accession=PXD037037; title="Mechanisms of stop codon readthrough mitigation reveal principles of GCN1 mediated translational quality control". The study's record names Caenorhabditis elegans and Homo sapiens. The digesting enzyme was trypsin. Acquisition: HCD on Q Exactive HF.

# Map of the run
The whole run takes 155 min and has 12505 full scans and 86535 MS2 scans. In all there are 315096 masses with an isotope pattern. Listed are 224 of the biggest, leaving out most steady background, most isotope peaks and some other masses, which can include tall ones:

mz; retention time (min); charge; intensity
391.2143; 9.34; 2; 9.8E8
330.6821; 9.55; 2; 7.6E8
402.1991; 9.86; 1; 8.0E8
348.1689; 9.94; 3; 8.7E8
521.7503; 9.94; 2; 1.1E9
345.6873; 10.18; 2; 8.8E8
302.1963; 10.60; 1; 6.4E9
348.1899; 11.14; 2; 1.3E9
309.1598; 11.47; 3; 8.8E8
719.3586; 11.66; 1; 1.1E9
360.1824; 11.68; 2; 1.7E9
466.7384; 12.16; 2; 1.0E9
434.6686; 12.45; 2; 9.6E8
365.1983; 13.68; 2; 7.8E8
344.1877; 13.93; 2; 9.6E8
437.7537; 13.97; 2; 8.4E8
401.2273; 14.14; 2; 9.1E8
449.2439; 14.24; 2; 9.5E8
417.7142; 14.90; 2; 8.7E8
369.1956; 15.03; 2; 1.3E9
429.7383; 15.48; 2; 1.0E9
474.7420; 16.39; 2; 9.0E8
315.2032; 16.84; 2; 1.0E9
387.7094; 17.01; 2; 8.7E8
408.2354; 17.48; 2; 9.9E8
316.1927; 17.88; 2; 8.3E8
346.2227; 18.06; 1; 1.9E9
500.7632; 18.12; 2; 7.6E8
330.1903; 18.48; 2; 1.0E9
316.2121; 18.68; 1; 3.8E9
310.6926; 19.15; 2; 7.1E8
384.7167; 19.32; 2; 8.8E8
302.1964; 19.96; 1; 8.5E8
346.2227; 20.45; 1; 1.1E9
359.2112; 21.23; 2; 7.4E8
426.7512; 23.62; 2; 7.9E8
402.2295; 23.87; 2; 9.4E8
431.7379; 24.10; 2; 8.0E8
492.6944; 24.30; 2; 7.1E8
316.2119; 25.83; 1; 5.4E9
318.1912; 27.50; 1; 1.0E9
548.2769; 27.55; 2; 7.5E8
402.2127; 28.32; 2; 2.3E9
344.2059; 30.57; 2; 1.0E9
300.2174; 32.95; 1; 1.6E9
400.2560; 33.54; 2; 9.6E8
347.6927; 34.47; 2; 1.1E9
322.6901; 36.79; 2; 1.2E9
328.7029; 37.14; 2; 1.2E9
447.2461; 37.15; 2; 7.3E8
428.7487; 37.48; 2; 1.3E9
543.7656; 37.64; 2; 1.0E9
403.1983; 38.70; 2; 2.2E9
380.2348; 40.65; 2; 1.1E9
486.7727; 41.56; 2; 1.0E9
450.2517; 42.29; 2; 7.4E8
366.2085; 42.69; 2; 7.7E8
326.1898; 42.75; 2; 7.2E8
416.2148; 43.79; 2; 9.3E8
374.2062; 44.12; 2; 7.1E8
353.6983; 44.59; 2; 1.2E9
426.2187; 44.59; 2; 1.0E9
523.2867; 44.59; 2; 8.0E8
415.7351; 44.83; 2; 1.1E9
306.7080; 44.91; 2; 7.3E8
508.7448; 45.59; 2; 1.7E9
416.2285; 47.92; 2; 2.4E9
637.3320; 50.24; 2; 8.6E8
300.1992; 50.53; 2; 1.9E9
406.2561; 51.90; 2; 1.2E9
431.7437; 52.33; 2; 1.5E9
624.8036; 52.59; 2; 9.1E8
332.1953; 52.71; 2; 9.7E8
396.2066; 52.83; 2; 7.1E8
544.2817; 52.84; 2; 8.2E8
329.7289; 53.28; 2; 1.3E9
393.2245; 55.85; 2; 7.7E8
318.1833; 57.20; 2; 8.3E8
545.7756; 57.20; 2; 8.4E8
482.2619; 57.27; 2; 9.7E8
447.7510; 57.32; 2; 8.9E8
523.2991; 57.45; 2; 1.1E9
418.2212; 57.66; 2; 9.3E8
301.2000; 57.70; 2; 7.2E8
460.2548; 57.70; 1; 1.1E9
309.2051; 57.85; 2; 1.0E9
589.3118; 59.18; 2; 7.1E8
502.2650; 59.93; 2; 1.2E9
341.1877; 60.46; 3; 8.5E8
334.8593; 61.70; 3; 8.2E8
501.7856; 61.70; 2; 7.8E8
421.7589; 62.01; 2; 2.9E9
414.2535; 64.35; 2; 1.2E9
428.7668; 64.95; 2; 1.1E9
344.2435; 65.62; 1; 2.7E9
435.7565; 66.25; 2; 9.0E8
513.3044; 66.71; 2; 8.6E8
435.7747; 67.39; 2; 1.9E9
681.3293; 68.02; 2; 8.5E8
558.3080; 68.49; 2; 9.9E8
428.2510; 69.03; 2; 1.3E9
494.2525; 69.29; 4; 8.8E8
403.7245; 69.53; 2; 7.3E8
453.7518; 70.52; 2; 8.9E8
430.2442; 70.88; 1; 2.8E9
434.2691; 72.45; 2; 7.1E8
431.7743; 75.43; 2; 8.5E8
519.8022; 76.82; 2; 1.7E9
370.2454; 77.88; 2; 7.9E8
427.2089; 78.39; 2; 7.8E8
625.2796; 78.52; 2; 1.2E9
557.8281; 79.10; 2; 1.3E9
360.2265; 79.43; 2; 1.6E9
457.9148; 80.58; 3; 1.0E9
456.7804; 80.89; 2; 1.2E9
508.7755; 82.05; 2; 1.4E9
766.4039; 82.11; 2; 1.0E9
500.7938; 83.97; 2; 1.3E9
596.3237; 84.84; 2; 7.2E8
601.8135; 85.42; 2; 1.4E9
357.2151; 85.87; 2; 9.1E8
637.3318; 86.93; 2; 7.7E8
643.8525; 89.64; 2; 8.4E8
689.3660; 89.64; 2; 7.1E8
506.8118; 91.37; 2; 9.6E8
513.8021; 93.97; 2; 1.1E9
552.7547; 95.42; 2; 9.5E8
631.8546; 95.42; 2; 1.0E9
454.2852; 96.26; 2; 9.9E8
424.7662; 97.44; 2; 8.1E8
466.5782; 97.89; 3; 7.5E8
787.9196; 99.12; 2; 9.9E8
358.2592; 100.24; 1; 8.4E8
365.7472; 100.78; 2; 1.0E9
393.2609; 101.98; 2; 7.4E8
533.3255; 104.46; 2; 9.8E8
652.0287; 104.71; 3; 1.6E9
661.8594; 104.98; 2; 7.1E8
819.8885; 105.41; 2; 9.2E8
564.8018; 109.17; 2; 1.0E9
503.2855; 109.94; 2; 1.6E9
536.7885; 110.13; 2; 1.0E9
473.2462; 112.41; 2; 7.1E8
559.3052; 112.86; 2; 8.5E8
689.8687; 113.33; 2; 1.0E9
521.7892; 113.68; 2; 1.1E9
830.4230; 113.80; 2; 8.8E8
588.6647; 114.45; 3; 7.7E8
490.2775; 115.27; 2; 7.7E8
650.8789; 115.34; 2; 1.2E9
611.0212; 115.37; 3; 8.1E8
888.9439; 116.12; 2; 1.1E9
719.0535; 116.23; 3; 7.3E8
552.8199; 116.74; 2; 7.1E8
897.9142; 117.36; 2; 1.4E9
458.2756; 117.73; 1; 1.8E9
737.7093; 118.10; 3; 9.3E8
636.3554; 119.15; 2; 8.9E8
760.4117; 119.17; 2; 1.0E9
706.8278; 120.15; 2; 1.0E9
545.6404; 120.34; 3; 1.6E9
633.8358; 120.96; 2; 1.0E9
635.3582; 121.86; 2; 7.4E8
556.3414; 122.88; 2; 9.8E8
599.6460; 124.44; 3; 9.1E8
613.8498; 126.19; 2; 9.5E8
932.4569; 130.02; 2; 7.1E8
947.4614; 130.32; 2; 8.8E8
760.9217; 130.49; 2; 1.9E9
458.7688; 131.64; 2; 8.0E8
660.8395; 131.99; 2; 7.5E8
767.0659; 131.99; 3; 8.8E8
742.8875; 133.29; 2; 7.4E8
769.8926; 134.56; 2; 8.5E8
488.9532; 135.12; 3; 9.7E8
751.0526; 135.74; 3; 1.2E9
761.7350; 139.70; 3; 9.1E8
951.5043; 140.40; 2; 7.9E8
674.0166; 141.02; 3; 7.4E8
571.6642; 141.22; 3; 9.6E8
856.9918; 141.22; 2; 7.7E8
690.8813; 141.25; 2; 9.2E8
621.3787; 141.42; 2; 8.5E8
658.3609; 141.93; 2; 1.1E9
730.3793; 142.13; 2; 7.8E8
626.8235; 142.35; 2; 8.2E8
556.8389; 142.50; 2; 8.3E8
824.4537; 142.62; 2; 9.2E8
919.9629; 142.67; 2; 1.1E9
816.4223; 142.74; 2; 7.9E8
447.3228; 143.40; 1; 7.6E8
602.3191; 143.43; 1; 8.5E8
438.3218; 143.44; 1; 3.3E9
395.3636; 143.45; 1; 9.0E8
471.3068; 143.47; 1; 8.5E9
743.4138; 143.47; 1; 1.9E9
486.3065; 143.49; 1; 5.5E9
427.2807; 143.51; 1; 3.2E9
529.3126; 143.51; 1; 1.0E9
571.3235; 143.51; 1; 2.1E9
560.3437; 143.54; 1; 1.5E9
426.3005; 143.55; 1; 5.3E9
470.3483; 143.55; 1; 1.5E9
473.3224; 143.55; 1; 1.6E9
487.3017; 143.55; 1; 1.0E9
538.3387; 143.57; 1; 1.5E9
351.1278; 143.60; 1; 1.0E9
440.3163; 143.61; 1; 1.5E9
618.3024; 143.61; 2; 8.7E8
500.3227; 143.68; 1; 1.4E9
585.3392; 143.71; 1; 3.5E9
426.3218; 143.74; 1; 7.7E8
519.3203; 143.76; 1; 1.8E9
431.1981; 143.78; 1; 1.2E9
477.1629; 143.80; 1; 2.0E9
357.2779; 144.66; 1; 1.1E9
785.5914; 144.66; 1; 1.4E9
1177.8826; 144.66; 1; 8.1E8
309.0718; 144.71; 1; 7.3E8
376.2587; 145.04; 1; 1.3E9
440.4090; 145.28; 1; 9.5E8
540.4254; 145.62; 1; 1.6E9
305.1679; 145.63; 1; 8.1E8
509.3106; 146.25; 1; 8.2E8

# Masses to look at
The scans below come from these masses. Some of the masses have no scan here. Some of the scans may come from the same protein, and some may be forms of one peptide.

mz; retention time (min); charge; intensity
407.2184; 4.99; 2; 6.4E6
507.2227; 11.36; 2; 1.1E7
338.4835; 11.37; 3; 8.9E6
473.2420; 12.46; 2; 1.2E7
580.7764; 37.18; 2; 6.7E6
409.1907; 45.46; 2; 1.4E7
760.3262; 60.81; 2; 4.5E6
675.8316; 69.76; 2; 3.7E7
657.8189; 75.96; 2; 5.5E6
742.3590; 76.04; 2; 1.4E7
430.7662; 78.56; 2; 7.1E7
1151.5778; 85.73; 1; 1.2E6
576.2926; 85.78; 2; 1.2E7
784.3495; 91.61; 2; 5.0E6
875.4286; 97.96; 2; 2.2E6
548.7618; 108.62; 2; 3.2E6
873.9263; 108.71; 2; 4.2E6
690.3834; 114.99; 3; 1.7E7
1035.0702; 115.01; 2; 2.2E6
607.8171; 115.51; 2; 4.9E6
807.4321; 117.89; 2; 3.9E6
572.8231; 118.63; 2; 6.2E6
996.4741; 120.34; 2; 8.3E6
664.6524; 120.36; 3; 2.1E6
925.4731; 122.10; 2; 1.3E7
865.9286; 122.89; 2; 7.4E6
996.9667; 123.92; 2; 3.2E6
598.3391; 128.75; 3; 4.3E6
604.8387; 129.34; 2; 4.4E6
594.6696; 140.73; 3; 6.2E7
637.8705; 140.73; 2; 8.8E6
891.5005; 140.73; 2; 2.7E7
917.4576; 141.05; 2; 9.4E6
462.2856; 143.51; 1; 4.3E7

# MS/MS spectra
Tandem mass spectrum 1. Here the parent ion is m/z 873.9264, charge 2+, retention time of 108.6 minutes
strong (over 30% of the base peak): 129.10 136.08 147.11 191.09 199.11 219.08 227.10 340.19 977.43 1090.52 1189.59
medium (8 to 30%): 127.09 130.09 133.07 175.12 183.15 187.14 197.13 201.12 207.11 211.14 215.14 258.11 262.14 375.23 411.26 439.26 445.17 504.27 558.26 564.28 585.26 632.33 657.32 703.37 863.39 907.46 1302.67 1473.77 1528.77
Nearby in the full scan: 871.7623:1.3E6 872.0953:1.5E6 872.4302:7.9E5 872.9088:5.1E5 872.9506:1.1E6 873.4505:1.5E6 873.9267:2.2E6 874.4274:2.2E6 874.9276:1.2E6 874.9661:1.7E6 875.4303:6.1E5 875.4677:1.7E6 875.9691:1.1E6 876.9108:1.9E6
Candidates:
#1 M[Oxidation]APELVLNC[Carbamidomethyl]AQEIDK, probability 99%
Protein: Golgi apparatus protein 1 homolog (F14E5.2, Q19459)
Marked peaks:
y1-H2O: 129.10
y1-NH3: 130.09
y1: 147.11
a2: 191.09
int. PE-CO: 199.11
b2: 219.08
int. PE: 227.10
int. QE: 258.11
y2: 262.14
int. PEL: 340.19
y3: 375.23
int. PELV: 439.26
b4: 445.17
y4: 504.27
b5: 558.26
y5: 632.33
y6: 703.37
y7: 863.39
y8: 977.43
y9: 1090.52
y10: 1189.59
y11: 1302.67
y13: 1528.77

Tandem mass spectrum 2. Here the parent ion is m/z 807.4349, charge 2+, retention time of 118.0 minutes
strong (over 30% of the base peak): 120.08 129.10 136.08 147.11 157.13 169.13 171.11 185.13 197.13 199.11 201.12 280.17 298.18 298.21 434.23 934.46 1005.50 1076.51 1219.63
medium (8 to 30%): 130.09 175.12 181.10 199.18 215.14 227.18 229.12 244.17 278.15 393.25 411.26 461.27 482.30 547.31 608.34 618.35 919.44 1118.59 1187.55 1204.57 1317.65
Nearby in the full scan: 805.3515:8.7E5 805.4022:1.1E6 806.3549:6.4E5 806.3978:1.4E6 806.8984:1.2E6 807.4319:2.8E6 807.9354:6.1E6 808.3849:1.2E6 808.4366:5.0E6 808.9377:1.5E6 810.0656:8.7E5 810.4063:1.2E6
Candidates:
#1 PTPVTLAPNDFSNIK, probability 98%
Protein: Coatomer subunit beta (copb-1, Q9TYL9)
Marked peaks:
imm(F): 120.08
y1-H2O: 129.10
y1-NH3: 130.09
y1: 147.11
a2: 171.11
b2-H2O: 181.10
b2: 199.11
b3-H2O: 278.15
int. TPV-H2O: 280.17
int. TPV: 298.18
int. PVTL: 411.26
y4: 461.27
int. PVTLA: 482.30
y5: 608.34
y8: 934.46
y9: 1005.50
y10: 1118.59
y11: 1219.63

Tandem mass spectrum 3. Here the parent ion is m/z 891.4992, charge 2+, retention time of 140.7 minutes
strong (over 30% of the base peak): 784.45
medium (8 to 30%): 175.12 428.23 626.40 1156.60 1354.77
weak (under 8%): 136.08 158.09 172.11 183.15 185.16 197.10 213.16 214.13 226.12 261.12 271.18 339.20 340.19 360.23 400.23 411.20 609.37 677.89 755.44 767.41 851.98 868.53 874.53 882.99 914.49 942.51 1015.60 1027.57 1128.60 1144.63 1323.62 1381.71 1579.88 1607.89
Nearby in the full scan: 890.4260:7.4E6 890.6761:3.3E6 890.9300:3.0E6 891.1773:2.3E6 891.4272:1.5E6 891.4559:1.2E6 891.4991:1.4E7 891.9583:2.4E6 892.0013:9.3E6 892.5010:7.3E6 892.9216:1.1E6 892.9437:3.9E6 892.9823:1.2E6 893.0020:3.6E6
Candidates:
#1 VN[Deamidated]GRPLEFLEPQILR, probability 99%
Protein: Small ribosomal subunit protein uS9 (rps-16, Q22054)
Marked peaks:
y1-NH3: 158.09
y1: 175.12
int. GR: 214.13
int. PQ: 226.12
y2-NH3: 271.18
int. PQI: 339.20
int. PLE: 340.19
a4: 400.23
b4-NH3: 411.20
b4: 428.23
y5-NH3: 609.37
y5: 626.40
y11^2: 677.89
y6: 755.44
b7: 767.41
y13^2: 784.45
y7: 868.53
p-NH3^2: 882.99
y8: 1015.60
b9: 1027.57
a10: 1128.60
y9: 1144.63
b10: 1156.60
y11: 1354.77
b12: 1381.71
a14: 1579.88
b14: 1607.89

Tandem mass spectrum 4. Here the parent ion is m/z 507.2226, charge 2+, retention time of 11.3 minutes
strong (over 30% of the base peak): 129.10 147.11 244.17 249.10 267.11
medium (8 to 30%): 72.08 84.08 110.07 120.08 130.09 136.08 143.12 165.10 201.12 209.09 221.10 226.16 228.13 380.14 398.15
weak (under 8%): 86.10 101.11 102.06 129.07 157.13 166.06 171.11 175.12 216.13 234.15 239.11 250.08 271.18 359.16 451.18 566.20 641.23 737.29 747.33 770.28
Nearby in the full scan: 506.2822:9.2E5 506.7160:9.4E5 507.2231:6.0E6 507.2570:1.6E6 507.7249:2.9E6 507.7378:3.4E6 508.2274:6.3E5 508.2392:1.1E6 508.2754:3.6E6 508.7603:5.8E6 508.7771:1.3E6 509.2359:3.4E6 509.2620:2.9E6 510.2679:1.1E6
Candidates:
#1 EHMADADPK, probability 99%
Protein: Golgi apparatus protein 1 homolog (F14E5.2, Q19459)
Marked peaks:
imm(K-NH3): 84.08
imm(K): 101.11
a1: 102.06
imm(H): 110.07
y1-H2O: 129.10
y1-NH3: 130.09
y1: 147.11
y2-H2O: 226.16
a2: 239.11
y2: 244.17
b2-H2O: 249.10
b2: 267.11
b3-H2O: 380.14
b3: 398.15
b4-H2O: 451.18
b5-H2O: 566.20
y7: 747.33
b7: 770.28

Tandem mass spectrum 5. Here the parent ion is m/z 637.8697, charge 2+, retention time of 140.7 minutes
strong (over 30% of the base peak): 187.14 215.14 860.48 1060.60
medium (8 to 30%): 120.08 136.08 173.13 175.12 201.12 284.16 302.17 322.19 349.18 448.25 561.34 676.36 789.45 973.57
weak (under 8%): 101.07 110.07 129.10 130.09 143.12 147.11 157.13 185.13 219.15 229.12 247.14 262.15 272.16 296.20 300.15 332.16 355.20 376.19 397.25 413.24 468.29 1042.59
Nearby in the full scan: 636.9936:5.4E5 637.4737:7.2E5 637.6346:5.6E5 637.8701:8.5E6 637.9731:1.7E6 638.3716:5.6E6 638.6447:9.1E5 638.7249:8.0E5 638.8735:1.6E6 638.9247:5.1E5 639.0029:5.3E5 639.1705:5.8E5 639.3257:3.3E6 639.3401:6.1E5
Candidates:
#1 TLSLALDLVSSR, probability 99%
Protein: Coatomer subunit beta (copb-1, Q9TYL9)
Marked peaks:
int. LA-CO: 157.13
int. LS-CO: 173.13
y1: 175.12
int. LA: 185.13
a2: 187.14
int. LS: 201.12
b2: 215.14
int. LD: 229.12
y2: 262.15
int. SLA: 272.16
b3-H2O: 284.16
int. ALD: 300.15
b3: 302.17
y3-NH3: 332.16
y3: 349.18
b4-H2O: 397.25
int. LALD: 413.24
y4: 448.25
b5-H2O: 468.29
y5: 561.34
y6: 676.36
y7: 789.45
y8: 860.48
y9: 973.57
y10-H2O: 1042.59
y10: 1060.60

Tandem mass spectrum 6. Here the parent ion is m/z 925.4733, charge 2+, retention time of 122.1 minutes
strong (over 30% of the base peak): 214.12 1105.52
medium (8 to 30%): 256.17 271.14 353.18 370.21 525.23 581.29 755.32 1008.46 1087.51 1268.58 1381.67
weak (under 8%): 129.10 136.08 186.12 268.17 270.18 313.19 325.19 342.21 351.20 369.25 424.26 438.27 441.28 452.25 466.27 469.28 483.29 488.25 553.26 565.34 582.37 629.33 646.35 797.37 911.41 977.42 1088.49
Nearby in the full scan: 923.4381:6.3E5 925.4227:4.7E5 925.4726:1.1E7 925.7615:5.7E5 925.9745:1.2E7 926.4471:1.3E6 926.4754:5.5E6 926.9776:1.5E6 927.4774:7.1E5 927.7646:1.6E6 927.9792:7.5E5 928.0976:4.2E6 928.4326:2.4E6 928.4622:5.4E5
Candidates:
#1 VNVGVLYPPNTDTEGFK, probability 99%
Protein: 3-dehydrosphinganine reductase (CELE_Y37E11AM.3, U4PBL3)
Marked peaks:
y1-H2O: 129.10
imm(Y): 136.08
a2: 186.12
b2: 214.12
int. VGV: 256.17
int. GVL: 270.18
int. NVG: 271.14
b3: 313.19
a4: 342.21
y3: 351.20
b4-NH3: 353.18
int. VGVL: 369.25
b4: 370.21
a5: 441.28
b5-NH3: 452.25
b5: 469.28
int. PPNTD: 525.23
y10^2: 553.26
b6-NH3: 565.34
y5: 581.29
y7: 797.37
y8: 911.41
y9: 1008.46
y10-H2O: 1087.51
y10-NH3: 1088.49
y10: 1105.52
y11: 1268.58
y12: 1381.67

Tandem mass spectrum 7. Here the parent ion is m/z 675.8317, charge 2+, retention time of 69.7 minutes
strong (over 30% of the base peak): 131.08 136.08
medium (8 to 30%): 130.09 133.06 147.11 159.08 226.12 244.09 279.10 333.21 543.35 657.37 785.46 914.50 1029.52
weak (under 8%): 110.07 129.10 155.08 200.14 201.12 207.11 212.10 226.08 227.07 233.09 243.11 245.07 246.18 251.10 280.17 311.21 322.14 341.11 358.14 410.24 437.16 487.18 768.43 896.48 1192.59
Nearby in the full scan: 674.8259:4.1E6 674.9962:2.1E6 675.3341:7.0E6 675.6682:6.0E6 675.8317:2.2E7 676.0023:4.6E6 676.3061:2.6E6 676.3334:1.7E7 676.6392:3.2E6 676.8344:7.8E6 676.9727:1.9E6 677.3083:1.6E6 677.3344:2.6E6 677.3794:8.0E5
Candidates:
#1 SAYDEQNPLSVK, probability 99%
Protein: Golgi apparatus protein 1 homolog (F14E5.2, Q19459)
Marked peaks:
y1-H2O: 129.10
y1-NH3: 130.09
a2: 131.08
imm(Y): 136.08
y1: 147.11
b2: 159.08
int. LS: 201.12
int. NP: 212.10
int. QN: 243.11
y2: 246.18
int. YD-CO: 251.10
int. YD: 279.10
b3: 322.14
y3: 333.21
b4: 437.16
int. DEQN: 487.18
y5: 543.35
y7-NH3: 768.43
y7: 785.46
y8-H2O: 896.48
y8: 914.50
y9: 1029.52
y10: 1192.59

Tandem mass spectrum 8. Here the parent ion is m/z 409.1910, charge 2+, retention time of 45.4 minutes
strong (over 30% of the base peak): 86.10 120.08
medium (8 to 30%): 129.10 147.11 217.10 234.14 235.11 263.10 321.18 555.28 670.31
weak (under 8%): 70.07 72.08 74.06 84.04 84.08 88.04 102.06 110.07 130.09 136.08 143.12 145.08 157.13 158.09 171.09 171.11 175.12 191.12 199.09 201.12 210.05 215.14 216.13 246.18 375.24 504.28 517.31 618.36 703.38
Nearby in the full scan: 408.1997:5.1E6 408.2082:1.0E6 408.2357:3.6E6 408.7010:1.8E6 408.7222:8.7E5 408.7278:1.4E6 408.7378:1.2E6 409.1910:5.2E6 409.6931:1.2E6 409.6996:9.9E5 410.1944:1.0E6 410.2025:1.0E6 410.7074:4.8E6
Candidates:
#1 FDFSSSK, probability 80%
Protein: Coatomer subunit beta (copb-1, Q9TYL9), if the peptide is right
Marked peaks:
imm(K-NH3): 84.08
imm(D): 88.04
imm(F): 120.08
y1-H2O: 129.10
y1-NH3: 130.09
y1: 147.11
y2-H2O: 216.13
y2: 234.14
a2: 235.11
b2: 263.10
y3: 321.18
y5: 555.28
y6: 670.31

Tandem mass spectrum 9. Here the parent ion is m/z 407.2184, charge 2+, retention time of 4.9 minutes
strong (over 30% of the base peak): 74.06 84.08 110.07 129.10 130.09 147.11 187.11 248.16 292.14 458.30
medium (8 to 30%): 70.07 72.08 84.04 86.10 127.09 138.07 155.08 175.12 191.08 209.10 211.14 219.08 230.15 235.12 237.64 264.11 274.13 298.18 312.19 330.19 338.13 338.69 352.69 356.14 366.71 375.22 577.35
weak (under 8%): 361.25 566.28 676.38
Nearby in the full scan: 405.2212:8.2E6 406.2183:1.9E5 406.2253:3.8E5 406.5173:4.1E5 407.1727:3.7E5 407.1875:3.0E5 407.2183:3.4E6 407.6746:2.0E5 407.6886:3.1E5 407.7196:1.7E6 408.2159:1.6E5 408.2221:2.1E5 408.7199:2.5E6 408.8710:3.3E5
Candidates:
#1 M[Oxidation]AHPLTK, probability 99%
Protein: Golgi apparatus protein 1 homolog (F14E5.2, Q19459)
Marked peaks:
imm(P): 70.07
imm(T): 74.06
imm(K-NH3): 84.08
imm(L/I): 86.10
imm(H): 110.07
y1-H2O: 129.10
y1-NH3: 130.09
y1: 147.11
b2-CH4SO: 155.08
a2: 191.08
int. AH: 209.10
int. PL: 211.14
b2: 219.08
y2-H2O: 230.15
int. HP: 235.12
y2: 248.16
b3-CH4SO: 292.14
y5^2: 298.18
int. PLT: 312.19
b3-H2O: 338.13
b3: 356.14
y3: 361.25
p-CH4SO^2: 375.22
y4: 458.30
b5: 566.28
y5-H2O: 577.35

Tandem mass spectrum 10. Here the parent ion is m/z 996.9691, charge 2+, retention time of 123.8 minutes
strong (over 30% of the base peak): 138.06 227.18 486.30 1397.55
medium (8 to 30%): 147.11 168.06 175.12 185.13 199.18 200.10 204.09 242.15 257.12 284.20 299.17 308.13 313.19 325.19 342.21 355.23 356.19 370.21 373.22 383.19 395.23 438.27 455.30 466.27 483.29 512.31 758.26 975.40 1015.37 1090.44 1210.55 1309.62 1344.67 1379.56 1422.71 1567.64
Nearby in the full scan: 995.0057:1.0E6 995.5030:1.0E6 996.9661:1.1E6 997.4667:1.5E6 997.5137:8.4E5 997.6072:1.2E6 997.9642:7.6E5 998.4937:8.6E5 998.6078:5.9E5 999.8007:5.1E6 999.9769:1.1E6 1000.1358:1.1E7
Candidates: unassigned

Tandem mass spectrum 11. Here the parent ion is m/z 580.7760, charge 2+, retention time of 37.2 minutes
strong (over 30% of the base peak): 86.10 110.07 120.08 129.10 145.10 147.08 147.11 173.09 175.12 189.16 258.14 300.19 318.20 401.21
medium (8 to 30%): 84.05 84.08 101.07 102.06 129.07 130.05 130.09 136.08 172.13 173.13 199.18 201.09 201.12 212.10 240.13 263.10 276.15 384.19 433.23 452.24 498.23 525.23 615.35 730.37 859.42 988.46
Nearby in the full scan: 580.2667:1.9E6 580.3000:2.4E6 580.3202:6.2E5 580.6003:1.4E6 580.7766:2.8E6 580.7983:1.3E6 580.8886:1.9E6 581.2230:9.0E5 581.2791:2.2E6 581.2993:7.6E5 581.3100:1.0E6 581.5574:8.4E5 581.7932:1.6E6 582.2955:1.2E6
Candidates:
#1 TAEEDTLPER, probability 99%
Protein: Aquaporin (aqp-1, Q19949)
Marked peaks:
imm(E-H2O): 84.05
imm(L/I): 86.10
imm(E): 102.06
a2: 145.10
b2: 173.09
y1: 175.12
y3-NH3: 384.19
y3: 401.21
y5: 615.35
y6: 730.37
y7: 859.42
y8: 988.46

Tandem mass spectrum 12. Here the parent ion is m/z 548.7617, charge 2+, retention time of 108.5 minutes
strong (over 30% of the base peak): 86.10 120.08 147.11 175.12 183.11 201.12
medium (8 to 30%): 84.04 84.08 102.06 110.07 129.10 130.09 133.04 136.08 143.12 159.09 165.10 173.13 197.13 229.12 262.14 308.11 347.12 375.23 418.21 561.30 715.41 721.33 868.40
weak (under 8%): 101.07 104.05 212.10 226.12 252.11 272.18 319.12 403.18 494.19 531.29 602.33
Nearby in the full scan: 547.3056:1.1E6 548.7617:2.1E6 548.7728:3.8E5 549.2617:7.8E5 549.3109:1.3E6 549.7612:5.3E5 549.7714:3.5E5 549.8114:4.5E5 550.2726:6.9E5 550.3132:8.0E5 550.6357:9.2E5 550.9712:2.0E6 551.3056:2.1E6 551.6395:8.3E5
Candidates:
#1 EVFC[Carbamidomethyl]WIDK, probability 95%
Protein: Phosphatidylinositol transfer protein N-terminal domain-containing protein (CELE_Y54F10AR.1, Q965T2)
Marked peaks:
imm(E-H2O): 84.04
imm(K-NH3): 84.08
imm(L/I): 86.10
a1: 102.06
imm(F): 120.08
y1-H2O: 129.10
y1-NH3: 130.09
imm(C(cam)): 133.04
y1: 147.11
imm(W): 159.09
a2: 201.12
b2: 229.12
y2: 262.14
int. FC[Carbamidomethyl]: 308.11
int. C[Carbamidomethyl]W-CO: 319.12
int. C[Carbamidomethyl]W: 347.12
y3: 375.23
int. FC[Carbamidomethyl]W: 494.19
y4: 561.30
y5: 721.33
y6: 868.40

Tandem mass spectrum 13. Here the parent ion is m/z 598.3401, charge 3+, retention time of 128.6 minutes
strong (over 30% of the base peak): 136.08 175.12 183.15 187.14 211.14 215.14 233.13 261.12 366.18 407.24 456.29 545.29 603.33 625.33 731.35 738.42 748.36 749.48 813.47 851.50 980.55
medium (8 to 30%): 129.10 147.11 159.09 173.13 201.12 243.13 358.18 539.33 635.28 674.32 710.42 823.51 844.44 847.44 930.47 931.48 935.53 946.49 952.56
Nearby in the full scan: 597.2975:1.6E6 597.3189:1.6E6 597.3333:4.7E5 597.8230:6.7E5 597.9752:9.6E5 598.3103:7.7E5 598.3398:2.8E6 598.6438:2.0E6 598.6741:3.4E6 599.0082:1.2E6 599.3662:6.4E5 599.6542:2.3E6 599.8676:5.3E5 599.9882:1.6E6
Candidates:
#1 LREPELLEPLM[Oxidation]PAIR, probability 99%
Protein: Coatomer subunit beta (copb-1, Q9TYL9)
Marked peaks:
y1: 175.12
int. PLM[Oxidation]: 358.18
y7^2: 407.24
y4: 456.29
y5-CH4SO: 539.33
y5: 603.33
b5: 625.33
a6: 710.42
b6: 738.42
y7: 813.47
a7: 823.51
b7: 851.50
b8: 980.55

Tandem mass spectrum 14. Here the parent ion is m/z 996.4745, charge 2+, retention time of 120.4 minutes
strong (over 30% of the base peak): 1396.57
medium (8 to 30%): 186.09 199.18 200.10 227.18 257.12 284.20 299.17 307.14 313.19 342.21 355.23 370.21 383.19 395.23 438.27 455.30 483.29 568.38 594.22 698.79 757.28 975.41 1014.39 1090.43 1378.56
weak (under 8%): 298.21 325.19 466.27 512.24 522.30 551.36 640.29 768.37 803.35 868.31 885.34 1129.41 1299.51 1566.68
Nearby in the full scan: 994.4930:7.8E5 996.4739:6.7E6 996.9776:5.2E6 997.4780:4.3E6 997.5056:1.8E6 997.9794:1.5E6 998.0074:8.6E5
Candidates:
#1 ILAQGIPGLDEQYGDDC[Carbamidomethyl]K, probability 99%
Protein: Coatomer subunit beta (copb-1, Q9TYL9)
Marked peaks:
int. QG: 186.09
a2: 199.18
int. AQ: 200.10
b2: 227.18
int. AQG: 257.12
b3: 298.21
int. QGI: 299.17
y2: 307.14
int. LAQ: 313.19
int. GIPG: 325.19
int. LAQG: 370.21
int. PGLD: 383.19
a5: 455.30
b5: 483.29
int. PGLDE: 512.24
y5: 594.22
int. PGLDEQ: 640.29
y12^2: 698.79
y6: 757.28
y7-NH3: 868.31
y7: 885.34
y8: 1014.39
y9: 1129.41
y11: 1299.51
y12-H2O: 1378.56
y12: 1396.57
y14: 1566.68

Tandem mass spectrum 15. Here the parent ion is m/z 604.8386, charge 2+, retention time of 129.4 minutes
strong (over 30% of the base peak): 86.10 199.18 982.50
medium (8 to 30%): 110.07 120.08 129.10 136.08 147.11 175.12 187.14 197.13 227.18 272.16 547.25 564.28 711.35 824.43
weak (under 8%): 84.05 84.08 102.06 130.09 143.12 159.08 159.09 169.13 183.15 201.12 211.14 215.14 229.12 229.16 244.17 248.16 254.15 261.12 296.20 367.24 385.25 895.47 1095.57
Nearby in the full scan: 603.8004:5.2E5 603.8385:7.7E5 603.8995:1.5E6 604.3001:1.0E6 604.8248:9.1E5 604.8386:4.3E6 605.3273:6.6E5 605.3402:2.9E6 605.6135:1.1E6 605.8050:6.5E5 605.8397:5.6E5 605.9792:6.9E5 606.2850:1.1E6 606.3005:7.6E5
Candidates:
#1 LISALFPYER, probability 99%
Protein: Nuclear pore complex protein Nup98-Nup96 (npp-10, G5EEH9)
Marked peaks:
imm(E-H2O): 84.05
imm(L/I): 86.10
imm(E): 102.06
imm(F): 120.08
imm(Y): 136.08
int. SA: 159.08
y1: 175.12
a2: 199.18
int. IS: 201.12
b2: 227.18
int. ISA-H2O: 254.15
int. PY: 261.12
int. ISA: 272.16
b3-H2O: 296.20
b4-H2O: 367.24
b4: 385.25
y4-NH3: 547.25
y4: 564.28
y5: 711.35
y6: 824.43
y7: 895.47
y8: 982.50

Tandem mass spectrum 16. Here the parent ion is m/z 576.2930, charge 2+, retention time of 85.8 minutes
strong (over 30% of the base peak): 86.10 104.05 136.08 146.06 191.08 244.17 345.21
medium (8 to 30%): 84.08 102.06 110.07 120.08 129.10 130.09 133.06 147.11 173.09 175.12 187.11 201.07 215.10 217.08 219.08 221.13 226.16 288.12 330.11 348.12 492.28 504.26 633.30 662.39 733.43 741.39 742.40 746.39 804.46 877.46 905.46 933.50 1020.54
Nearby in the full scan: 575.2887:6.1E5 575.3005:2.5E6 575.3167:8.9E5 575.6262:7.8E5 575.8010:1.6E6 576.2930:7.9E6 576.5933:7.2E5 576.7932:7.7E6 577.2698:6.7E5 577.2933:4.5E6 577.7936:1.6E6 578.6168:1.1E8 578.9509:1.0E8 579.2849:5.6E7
Candidates:
#1 MSEAAGLFTPK, probability 99%
Protein: 3-dehydrosphinganine reductase (CELE_Y37E11AM.3, U4PBL3)
Marked peaks:
imm(K-NH3): 84.08
imm(L/I): 86.10
imm(E): 102.06
imm(M): 104.05
imm(F): 120.08
y1-H2O: 129.10
y1-NH3: 130.09
y1: 147.11
a2: 191.08
b2-H2O: 201.07
int. SE: 217.08
b2: 219.08
y2-H2O: 226.16
y2: 244.17
int. SEA: 288.12
b3-H2O: 330.11
y3: 345.21
b3: 348.12
y4: 492.28
y6: 662.39
y7: 733.43
y8: 804.46
y9: 933.50
y10: 1020.54

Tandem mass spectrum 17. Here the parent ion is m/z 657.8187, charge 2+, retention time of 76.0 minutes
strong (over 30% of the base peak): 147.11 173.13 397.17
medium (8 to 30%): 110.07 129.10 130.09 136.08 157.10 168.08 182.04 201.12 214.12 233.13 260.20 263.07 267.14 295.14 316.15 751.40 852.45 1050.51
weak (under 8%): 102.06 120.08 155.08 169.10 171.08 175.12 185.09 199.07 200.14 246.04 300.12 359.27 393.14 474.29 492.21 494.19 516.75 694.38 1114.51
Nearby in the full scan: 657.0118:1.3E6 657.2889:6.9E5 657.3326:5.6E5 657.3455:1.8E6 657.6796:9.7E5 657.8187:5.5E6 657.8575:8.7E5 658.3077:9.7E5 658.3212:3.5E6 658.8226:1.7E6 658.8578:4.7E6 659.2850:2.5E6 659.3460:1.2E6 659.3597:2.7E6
Candidates:
#1 SIDM[Oxidation]TGGYDVIK, probability 99%
Protein: 3-dehydrosphinganine reductase (CELE_Y37E11AM.3, U4PBL3)
Marked peaks:
y1-H2O: 129.10
y1-NH3: 130.09
imm(Y): 136.08
y1: 147.11
a2: 173.13
b2: 201.12
y2: 260.20
int. DM[Oxidation]: 263.07
b3: 316.15
y3: 359.27
int. GGYD: 393.14
y4: 474.29
y6: 694.38
y7: 751.40
y8: 852.45
y10-CH4SO: 1050.51
y10: 1114.51

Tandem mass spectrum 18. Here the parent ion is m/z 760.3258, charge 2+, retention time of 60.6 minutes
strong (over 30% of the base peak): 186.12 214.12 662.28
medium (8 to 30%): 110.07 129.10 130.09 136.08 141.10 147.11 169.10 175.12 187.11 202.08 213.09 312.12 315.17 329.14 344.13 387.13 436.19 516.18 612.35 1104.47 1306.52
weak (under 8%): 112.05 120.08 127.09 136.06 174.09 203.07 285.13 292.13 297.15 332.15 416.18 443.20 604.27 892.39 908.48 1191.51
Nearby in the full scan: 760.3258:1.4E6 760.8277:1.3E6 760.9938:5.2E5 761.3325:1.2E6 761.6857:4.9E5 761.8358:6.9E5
Candidates:
#1 NVDSPDMVPEC[Carbamidomethyl]EK, probability 99%
Protein: Golgi apparatus protein 1 homolog (F14E5.2, Q19459)
Marked peaks:
y1-H2O: 129.10
y1-NH3: 130.09
y1: 147.11
a2: 186.12
int. DS: 203.07
int. PD: 213.09
b2: 214.12
b3-NH3: 312.12
b3: 329.14
int. PDM: 344.13
int. PEC[Carbamidomethyl]: 387.13
b4: 416.18
y3: 436.19
int. PDMV: 443.20
int. PEC[Carbamidomethyl]E: 516.18
y5: 662.28
y7: 892.39
y9: 1104.47
y10: 1191.51
y11: 1306.52

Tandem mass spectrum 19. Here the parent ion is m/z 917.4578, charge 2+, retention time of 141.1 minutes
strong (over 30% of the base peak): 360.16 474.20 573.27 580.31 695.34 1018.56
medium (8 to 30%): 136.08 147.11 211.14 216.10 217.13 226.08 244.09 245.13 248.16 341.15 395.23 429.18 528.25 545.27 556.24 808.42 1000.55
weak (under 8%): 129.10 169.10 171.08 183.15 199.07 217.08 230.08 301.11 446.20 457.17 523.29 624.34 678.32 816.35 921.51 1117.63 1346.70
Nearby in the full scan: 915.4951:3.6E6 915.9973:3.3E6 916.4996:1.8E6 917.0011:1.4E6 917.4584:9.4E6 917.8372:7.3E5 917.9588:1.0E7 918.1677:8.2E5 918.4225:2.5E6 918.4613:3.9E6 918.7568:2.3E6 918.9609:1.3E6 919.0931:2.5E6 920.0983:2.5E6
Candidates:
#1 NEPFDNVPLLN[Deamidated]GQFTK, probability 99%
Protein: Phosphatidylinositol transfer protein N-terminal domain-containing protein (CELE_Y54F10AR.1, Q965T2)
Marked peaks:
y1-H2O: 129.10
y1: 147.11
int. PL-CO: 183.15
int. PL: 211.14
a2: 216.10
int. PF-CO: 217.13
b2-H2O: 226.08
int. DN: 230.08
b2: 244.09
int. PF: 245.13
y2: 248.16
int. N[Deamidated]GQ: 301.11
b3: 341.15
int. PFD: 360.16
y3: 395.23
int. PFDN: 474.20
y4: 523.29
int. PFDNV: 573.27
y5: 580.31
int. PLLN[Deamidated]GQ: 624.34
y6-NH3: 678.32
y6: 695.34
y7: 808.42
b7: 816.35
y8: 921.51
y9-H2O: 1000.55
y9: 1018.56
y10: 1117.63
y12: 1346.70

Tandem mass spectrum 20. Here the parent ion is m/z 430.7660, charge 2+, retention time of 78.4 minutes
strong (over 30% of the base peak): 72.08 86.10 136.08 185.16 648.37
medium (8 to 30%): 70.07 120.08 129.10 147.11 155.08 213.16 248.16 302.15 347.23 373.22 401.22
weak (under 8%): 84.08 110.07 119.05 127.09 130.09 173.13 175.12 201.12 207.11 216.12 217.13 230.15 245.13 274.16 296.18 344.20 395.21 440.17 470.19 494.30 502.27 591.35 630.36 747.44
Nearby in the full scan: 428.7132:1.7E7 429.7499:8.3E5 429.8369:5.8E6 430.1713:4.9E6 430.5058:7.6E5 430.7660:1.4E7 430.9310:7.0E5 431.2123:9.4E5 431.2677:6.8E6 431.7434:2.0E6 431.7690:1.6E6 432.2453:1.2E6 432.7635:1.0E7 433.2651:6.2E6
Candidates:
#1 LVGPFVTK, probability 99%
Protein: Golgi apparatus protein 1 homolog (F14E5.2, Q19459)
Marked peaks:
imm(P): 70.07
imm(V): 72.08
imm(K-NH3): 84.08
imm(L/I): 86.10
imm(F): 120.08
int. GP-CO: 127.09
y1-H2O: 129.10
y1-NH3: 130.09
y1: 147.11
int. GP: 155.08
int. VT-CO: 173.13
a2: 185.16
int. VT: 201.12
b2: 213.16
int. PF-CO: 217.13
y2-H2O: 230.15
int. PF: 245.13
y2: 248.16
y5^2: 296.18
int. GPF: 302.15
int. PFV: 344.20
y3: 347.23
int. VGPF: 401.22
y4: 494.30
y5: 591.35
y6-H2O: 630.36
y6: 648.37
y7: 747.44

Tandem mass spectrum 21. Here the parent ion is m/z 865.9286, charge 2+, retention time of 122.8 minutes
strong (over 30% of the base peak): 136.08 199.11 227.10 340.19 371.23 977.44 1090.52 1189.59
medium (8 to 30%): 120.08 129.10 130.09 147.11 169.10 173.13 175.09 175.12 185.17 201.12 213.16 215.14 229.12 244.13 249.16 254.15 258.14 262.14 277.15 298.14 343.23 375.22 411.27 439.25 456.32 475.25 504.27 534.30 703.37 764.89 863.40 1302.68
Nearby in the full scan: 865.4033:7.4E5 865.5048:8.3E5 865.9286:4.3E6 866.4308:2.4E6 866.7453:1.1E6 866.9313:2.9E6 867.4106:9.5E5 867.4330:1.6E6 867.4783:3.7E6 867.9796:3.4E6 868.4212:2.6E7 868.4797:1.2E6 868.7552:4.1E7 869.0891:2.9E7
Compared with scan 1, this peptide measures about 16.00 Da lighter. Shared peaks include scan 1's y3, y4, y6, y7, y8, y9, y10 and y11.
Candidates:
#1 MAPELVLNC[Carbamidomethyl]AQEIDK, probability 99%
Protein: Golgi apparatus protein 1 homolog (F14E5.2, Q19459)
Marked peaks:
y1-H2O: 129.10
y1-NH3: 130.09
y1: 147.11
a2: 175.09
y2-H2O: 244.13
y2: 262.14
int. APE: 298.14
int. PEL: 340.19
y3: 375.22
y4: 504.27
y6: 703.37
y13^2: 764.89
y7: 863.40
y8: 977.44
y9: 1090.52
y10: 1189.59
y11: 1302.68

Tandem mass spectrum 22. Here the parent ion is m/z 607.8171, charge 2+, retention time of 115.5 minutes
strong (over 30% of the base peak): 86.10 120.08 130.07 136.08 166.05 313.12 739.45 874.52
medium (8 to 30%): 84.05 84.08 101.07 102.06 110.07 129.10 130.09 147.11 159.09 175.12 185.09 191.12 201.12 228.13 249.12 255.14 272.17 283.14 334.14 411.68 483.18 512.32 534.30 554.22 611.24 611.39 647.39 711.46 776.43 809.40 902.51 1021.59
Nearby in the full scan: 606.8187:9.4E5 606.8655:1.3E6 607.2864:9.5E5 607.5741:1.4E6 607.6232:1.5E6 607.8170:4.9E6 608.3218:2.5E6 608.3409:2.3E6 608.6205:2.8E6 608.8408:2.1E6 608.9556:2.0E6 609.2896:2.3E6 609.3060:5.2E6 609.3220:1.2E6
Candidates:
#1 RLLEVQYFM[Oxidation], probability 99%
Protein: Golgi apparatus protein 1 homolog (F14E5.2, Q19459)
Marked peaks:
imm(E-H2O): 84.05
imm(L/I): 86.10
imm(Q): 101.07
imm(E): 102.06
imm(F): 120.08
imm(Y): 136.08
y1: 166.05
int. VQ: 228.13
y2-CH4SO: 249.12
y2: 313.12
b4: 512.32
b5: 611.39
a6: 711.46
b6: 739.45
a7: 874.52
b7: 902.51

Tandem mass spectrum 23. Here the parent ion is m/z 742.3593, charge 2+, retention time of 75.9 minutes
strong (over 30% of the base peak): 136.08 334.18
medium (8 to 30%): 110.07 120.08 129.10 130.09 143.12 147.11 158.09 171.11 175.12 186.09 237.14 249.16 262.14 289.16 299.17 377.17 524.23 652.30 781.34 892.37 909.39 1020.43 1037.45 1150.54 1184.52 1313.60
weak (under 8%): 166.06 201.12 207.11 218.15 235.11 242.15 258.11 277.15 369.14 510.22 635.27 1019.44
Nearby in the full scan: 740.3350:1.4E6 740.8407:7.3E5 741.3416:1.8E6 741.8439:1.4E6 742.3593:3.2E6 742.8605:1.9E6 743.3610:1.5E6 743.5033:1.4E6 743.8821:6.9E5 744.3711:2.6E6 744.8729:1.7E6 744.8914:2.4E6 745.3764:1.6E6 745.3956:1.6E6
Candidates:
#1 VAYLQQEQFDDK, probability 99%
Protein: a variant or close relative of Golgi apparatus protein 1 homolog (F14E5.2, Q19459)
Marked peaks:
imm(F): 120.08
y1-H2O: 129.10
y1-NH3: 130.09
imm(Y): 136.08
a2: 143.12
y1: 147.11
b2: 171.11
int. AY-CO: 207.11
int. AY: 235.11
int. LQ: 242.15
int. YL-CO: 249.16
int. QE: 258.11
y2: 262.14
int. YL: 277.15
b3: 334.18
y3: 377.17
y8-H2O^2: 510.22
y4: 524.23
y5-NH3: 635.27
y5: 652.30
y6: 781.34
y7-NH3: 892.37
y7: 909.39
y8-H2O: 1019.44
y8-NH3: 1020.43
y8: 1037.45
y9: 1150.54
y10: 1313.60

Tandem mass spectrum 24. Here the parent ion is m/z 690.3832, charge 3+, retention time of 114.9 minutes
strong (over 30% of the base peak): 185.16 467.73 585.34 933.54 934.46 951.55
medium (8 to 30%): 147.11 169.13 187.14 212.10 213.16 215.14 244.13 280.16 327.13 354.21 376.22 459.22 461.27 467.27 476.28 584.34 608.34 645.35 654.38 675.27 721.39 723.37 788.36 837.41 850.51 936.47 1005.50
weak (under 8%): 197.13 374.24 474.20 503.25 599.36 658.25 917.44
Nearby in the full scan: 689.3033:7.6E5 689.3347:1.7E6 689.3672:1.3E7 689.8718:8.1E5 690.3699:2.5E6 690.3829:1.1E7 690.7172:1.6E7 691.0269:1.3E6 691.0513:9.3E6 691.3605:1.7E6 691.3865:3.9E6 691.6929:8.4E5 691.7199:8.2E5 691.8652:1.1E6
Against scan 2, the neutral mass is about 455.27 Da heavier. The peaks in common include that scan's y1, y4, y5, y8 and y9. Moved by the same mass: that scan's b2 to 654.38 (b6 here).
Candidates:
#1 LVDKPTPVTLAPNDFSNIK, probability 99%
Protein: Coatomer subunit beta (copb-1, Q9TYL9)
Marked peaks:
y1: 147.11
int. PV-CO: 169.13
a2: 185.16
int. TL-CO: 187.14
int. PV: 197.13
int. PN: 212.10
b2: 213.16
int. TL: 215.14
int. DK: 244.13
int. PND: 327.13
y3: 374.24
b7^2: 376.22
y8-NH3^2: 459.22
y4: 461.27
b9-H2O^2: 467.27
int. PNDF: 474.20
b9^2: 476.28
y9^2: 503.25
y5: 608.34
b6: 654.38
int. PNDFSN: 675.27
y6: 723.37
y7: 837.41
b8: 850.51
y8-NH3: 917.44
b9-H2O: 933.54
y8: 934.46
b9: 951.55
y9: 1005.50

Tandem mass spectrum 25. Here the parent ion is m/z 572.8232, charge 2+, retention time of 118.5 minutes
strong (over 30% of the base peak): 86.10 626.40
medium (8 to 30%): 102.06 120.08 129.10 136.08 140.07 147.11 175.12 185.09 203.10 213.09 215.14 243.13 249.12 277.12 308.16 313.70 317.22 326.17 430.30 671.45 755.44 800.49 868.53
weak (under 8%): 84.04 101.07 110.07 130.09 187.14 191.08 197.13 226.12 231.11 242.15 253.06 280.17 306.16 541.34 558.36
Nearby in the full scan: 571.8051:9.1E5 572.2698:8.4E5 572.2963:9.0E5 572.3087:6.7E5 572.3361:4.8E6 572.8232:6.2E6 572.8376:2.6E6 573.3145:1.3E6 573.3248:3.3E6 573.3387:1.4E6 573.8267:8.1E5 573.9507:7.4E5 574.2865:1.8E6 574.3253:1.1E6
Against scan 3, the neutral mass is about 637.35 Da lighter. Recurring here: scan 3's y1, y5, y6 and y7.
Candidates:
#1 EFLEPQILR, probability 98%
Protein: Small ribosomal subunit protein uS9 (rps-16, Q22054)
Marked peaks:
imm(E-H2O): 84.04
imm(L/I): 86.10
imm(Q): 101.07
a1: 102.06
imm(F): 120.08
y1: 175.12
int. LE-CO: 215.14
int. PQ: 226.12
int. QI: 242.15
int. LE: 243.13
a2: 249.12
b2: 277.12
y5^2: 313.70
y5: 626.40
y6: 755.44
y7: 868.53

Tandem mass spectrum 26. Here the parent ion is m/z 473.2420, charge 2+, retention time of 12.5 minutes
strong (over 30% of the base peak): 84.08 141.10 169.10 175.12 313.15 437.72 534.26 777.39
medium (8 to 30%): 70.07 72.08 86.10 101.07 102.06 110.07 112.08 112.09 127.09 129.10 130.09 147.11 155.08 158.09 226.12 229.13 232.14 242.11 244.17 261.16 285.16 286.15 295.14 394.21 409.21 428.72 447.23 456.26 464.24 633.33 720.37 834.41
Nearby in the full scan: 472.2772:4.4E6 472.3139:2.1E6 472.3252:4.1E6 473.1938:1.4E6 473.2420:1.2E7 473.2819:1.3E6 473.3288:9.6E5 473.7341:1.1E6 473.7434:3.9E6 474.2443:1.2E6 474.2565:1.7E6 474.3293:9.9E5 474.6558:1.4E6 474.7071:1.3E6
Candidates:
#1 LGPGSSGGSAR, probability 75%
Protein: Transmembrane protein 11, mitochondrial (TMEM11, P17152, Homo sapiens), if the peptide is right
Marked peaks:
imm(P): 70.07
imm(L/I): 86.10
imm(R-NH3): 112.09
y1-NH3: 158.09
y1: 175.12
y2-NH3: 229.13
int. PGS: 242.11
b5-H2O: 394.21
y5: 447.23
p-H2O^2: 464.24
y6: 534.26

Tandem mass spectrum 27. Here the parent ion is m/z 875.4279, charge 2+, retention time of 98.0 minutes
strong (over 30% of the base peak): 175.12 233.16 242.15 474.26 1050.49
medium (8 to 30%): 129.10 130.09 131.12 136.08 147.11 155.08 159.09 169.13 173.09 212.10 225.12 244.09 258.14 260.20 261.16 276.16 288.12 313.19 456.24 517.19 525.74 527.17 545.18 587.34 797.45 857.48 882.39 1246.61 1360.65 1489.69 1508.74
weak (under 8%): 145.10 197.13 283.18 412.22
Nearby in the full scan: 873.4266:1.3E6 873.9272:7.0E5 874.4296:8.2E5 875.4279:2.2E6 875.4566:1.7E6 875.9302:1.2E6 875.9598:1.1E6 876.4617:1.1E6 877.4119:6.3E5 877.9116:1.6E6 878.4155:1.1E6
Candidates:
#1 FIEGGPVPASYQDVDR, probability 90%
Protein: Zinc finger protein lin-13 (lin-13, Q11107)
Marked peaks:
imm(Y): 136.08
y1: 175.12
int. GGP: 212.10
a2: 233.16
int. EGG: 244.09
b2: 261.16
y9^2: 525.74
y7: 882.39
y9: 1050.49
b12: 1246.61
y13: 1360.65
y14: 1489.69

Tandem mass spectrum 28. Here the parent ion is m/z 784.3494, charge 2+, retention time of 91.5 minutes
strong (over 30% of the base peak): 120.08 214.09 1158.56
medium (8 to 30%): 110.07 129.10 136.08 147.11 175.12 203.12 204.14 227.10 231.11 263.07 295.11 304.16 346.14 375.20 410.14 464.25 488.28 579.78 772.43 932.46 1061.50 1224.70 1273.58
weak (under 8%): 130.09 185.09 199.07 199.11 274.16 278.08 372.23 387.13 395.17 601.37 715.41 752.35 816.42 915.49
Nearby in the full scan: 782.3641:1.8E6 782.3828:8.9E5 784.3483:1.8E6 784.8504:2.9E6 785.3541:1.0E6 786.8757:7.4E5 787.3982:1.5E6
Candidates:
#1 FM[Oxidation]DPEC[Carbamidomethyl]GNLLAER, probability 99%
Protein: Golgi apparatus protein 1 homolog (F14E5.2, Q19459)
Marked peaks:
imm(F): 120.08
y1: 175.12
int. PE-CO: 199.11
int. PE: 227.10
b2-CH4SO: 231.11
int. M[Oxidation]D: 263.07
b2: 295.11
y2: 304.16
b3-CH4SO: 346.14
y3: 375.20
int. PEC[Carbamidomethyl]: 387.13
b3: 410.14
y4: 488.28
y10^2: 579.78
y5: 601.37
y6: 715.41
p-CH4SO^2: 752.35
y7: 772.43
y8: 932.46
y9: 1061.50
y10: 1158.56
y11: 1273.58

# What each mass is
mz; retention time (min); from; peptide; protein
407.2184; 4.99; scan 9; M[Oxidation]AHPLTK; F14E5.2
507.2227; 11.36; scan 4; EHMADADPK; F14E5.2
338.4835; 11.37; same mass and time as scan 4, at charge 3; EHMADADPK; F14E5.2
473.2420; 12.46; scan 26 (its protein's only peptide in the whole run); LGPGSSGGSAR (uncertain); TMEM11, if the peptide is right (rests on one peptide)
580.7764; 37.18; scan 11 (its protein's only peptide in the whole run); TAEEDTLPER; aqp-1 (rests on one peptide)
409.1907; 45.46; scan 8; FDFSSSK (uncertain); copb-1, if the peptide is right
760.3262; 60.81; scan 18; NVDSPDMVPEC[Carbamidomethyl]EK; F14E5.2
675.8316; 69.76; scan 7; SAYDEQNPLSVK; F14E5.2
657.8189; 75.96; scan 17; SIDM[Oxidation]TGGYDVIK; 3-dehydrosphinganine reductase (U4PBL3)
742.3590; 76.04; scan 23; VAYLQQEQFDDK; a variant or close relative of F14E5.2
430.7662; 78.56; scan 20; LVGPFVTK; F14E5.2
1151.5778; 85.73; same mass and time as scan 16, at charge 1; MSEAAGLFTPK; 3-dehydrosphinganine reductase (U4PBL3)
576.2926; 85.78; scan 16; MSEAAGLFTPK; 3-dehydrosphinganine reductase (U4PBL3)
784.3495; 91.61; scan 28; FM[Oxidation]DPEC[Carbamidomethyl]GNLLAER; F14E5.2
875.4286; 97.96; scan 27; FIEGGPVPASYQDVDR; lin-13
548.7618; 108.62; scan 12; EVFC[Carbamidomethyl]WIDK; Phosphatidylinositol transfer protein N-terminal domain-containing protein (Q965T2)
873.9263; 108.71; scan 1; M[Oxidation]APELVLNC[Carbamidomethyl]AQEIDK; F14E5.2
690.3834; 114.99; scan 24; LVDKPTPVTLAPNDFSNIK; copb-1
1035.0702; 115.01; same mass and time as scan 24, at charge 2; LVDKPTPVTLAPNDFSNIK; copb-1
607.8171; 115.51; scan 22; RLLEVQYFM[Oxidation]; F14E5.2
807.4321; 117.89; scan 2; PTPVTLAPNDFSNIK; copb-1
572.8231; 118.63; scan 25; EFLEPQILR; rps-16
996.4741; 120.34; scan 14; ILAQGIPGLDEQYGDDC[Carbamidomethyl]K; copb-1
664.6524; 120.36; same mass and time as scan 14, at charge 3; ILAQGIPGLDEQYGDDC[Carbamidomethyl]K; copb-1
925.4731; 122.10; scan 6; VNVGVLYPPNTDTEGFK; 3-dehydrosphinganine reductase (U4PBL3)
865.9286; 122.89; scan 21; MAPELVLNC[Carbamidomethyl]AQEIDK; F14E5.2
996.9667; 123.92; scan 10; unknown; -
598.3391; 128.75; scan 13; LREPELLEPLM[Oxidation]PAIR; copb-1
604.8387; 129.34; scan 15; LISALFPYER; npp-10
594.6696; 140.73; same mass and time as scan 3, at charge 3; VN[Deamidated]GRPLEFLEPQILR; rps-16
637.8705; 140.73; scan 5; TLSLALDLVSSR; copb-1
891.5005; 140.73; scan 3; VN[Deamidated]GRPLEFLEPQILR; rps-16
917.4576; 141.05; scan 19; NEPFDNVPLLN[Deamidated]GQFTK; Phosphatidylinositol transfer protein N-terminal domain-containing protein (Q965T2)
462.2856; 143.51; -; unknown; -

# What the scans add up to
- Scans 1, 4, 7, 9, 18, 20, 21, 22, 23 and 28: 9 peptides of Golgi apparatus protein 1 homolog (F14E5.2, Q19459) or of its close relatives.
- Scans 2, 5, 13, 14 and 24: 5 peptides of Coatomer subunit beta (copb-1, Q9TYL9). These scans cover residues 128-142, 341-352, 622-639 and 777-795 of its 971 residues. Scan 8 may belong here too.
- Scans 3 and 25: 2 peptides of Small ribosomal subunit protein uS9 (rps-16, Q22054). These scans cover residues 32-46 of its 144 residues.
- Scans 6, 16 and 17: 3 peptides of 3-dehydrosphinganine reductase (CELE_Y37E11AM.3, U4PBL3). These scans cover residues 99-110, 217-233 and 246-256 of its 347 residues.
- Scans 12 and 19: 2 peptides of Phosphatidylinositol transfer protein N-terminal domain-containing protein (CELE_Y54F10AR.1, Q965T2). These scans cover residues 44-59 and 229-236 of its 270 residues.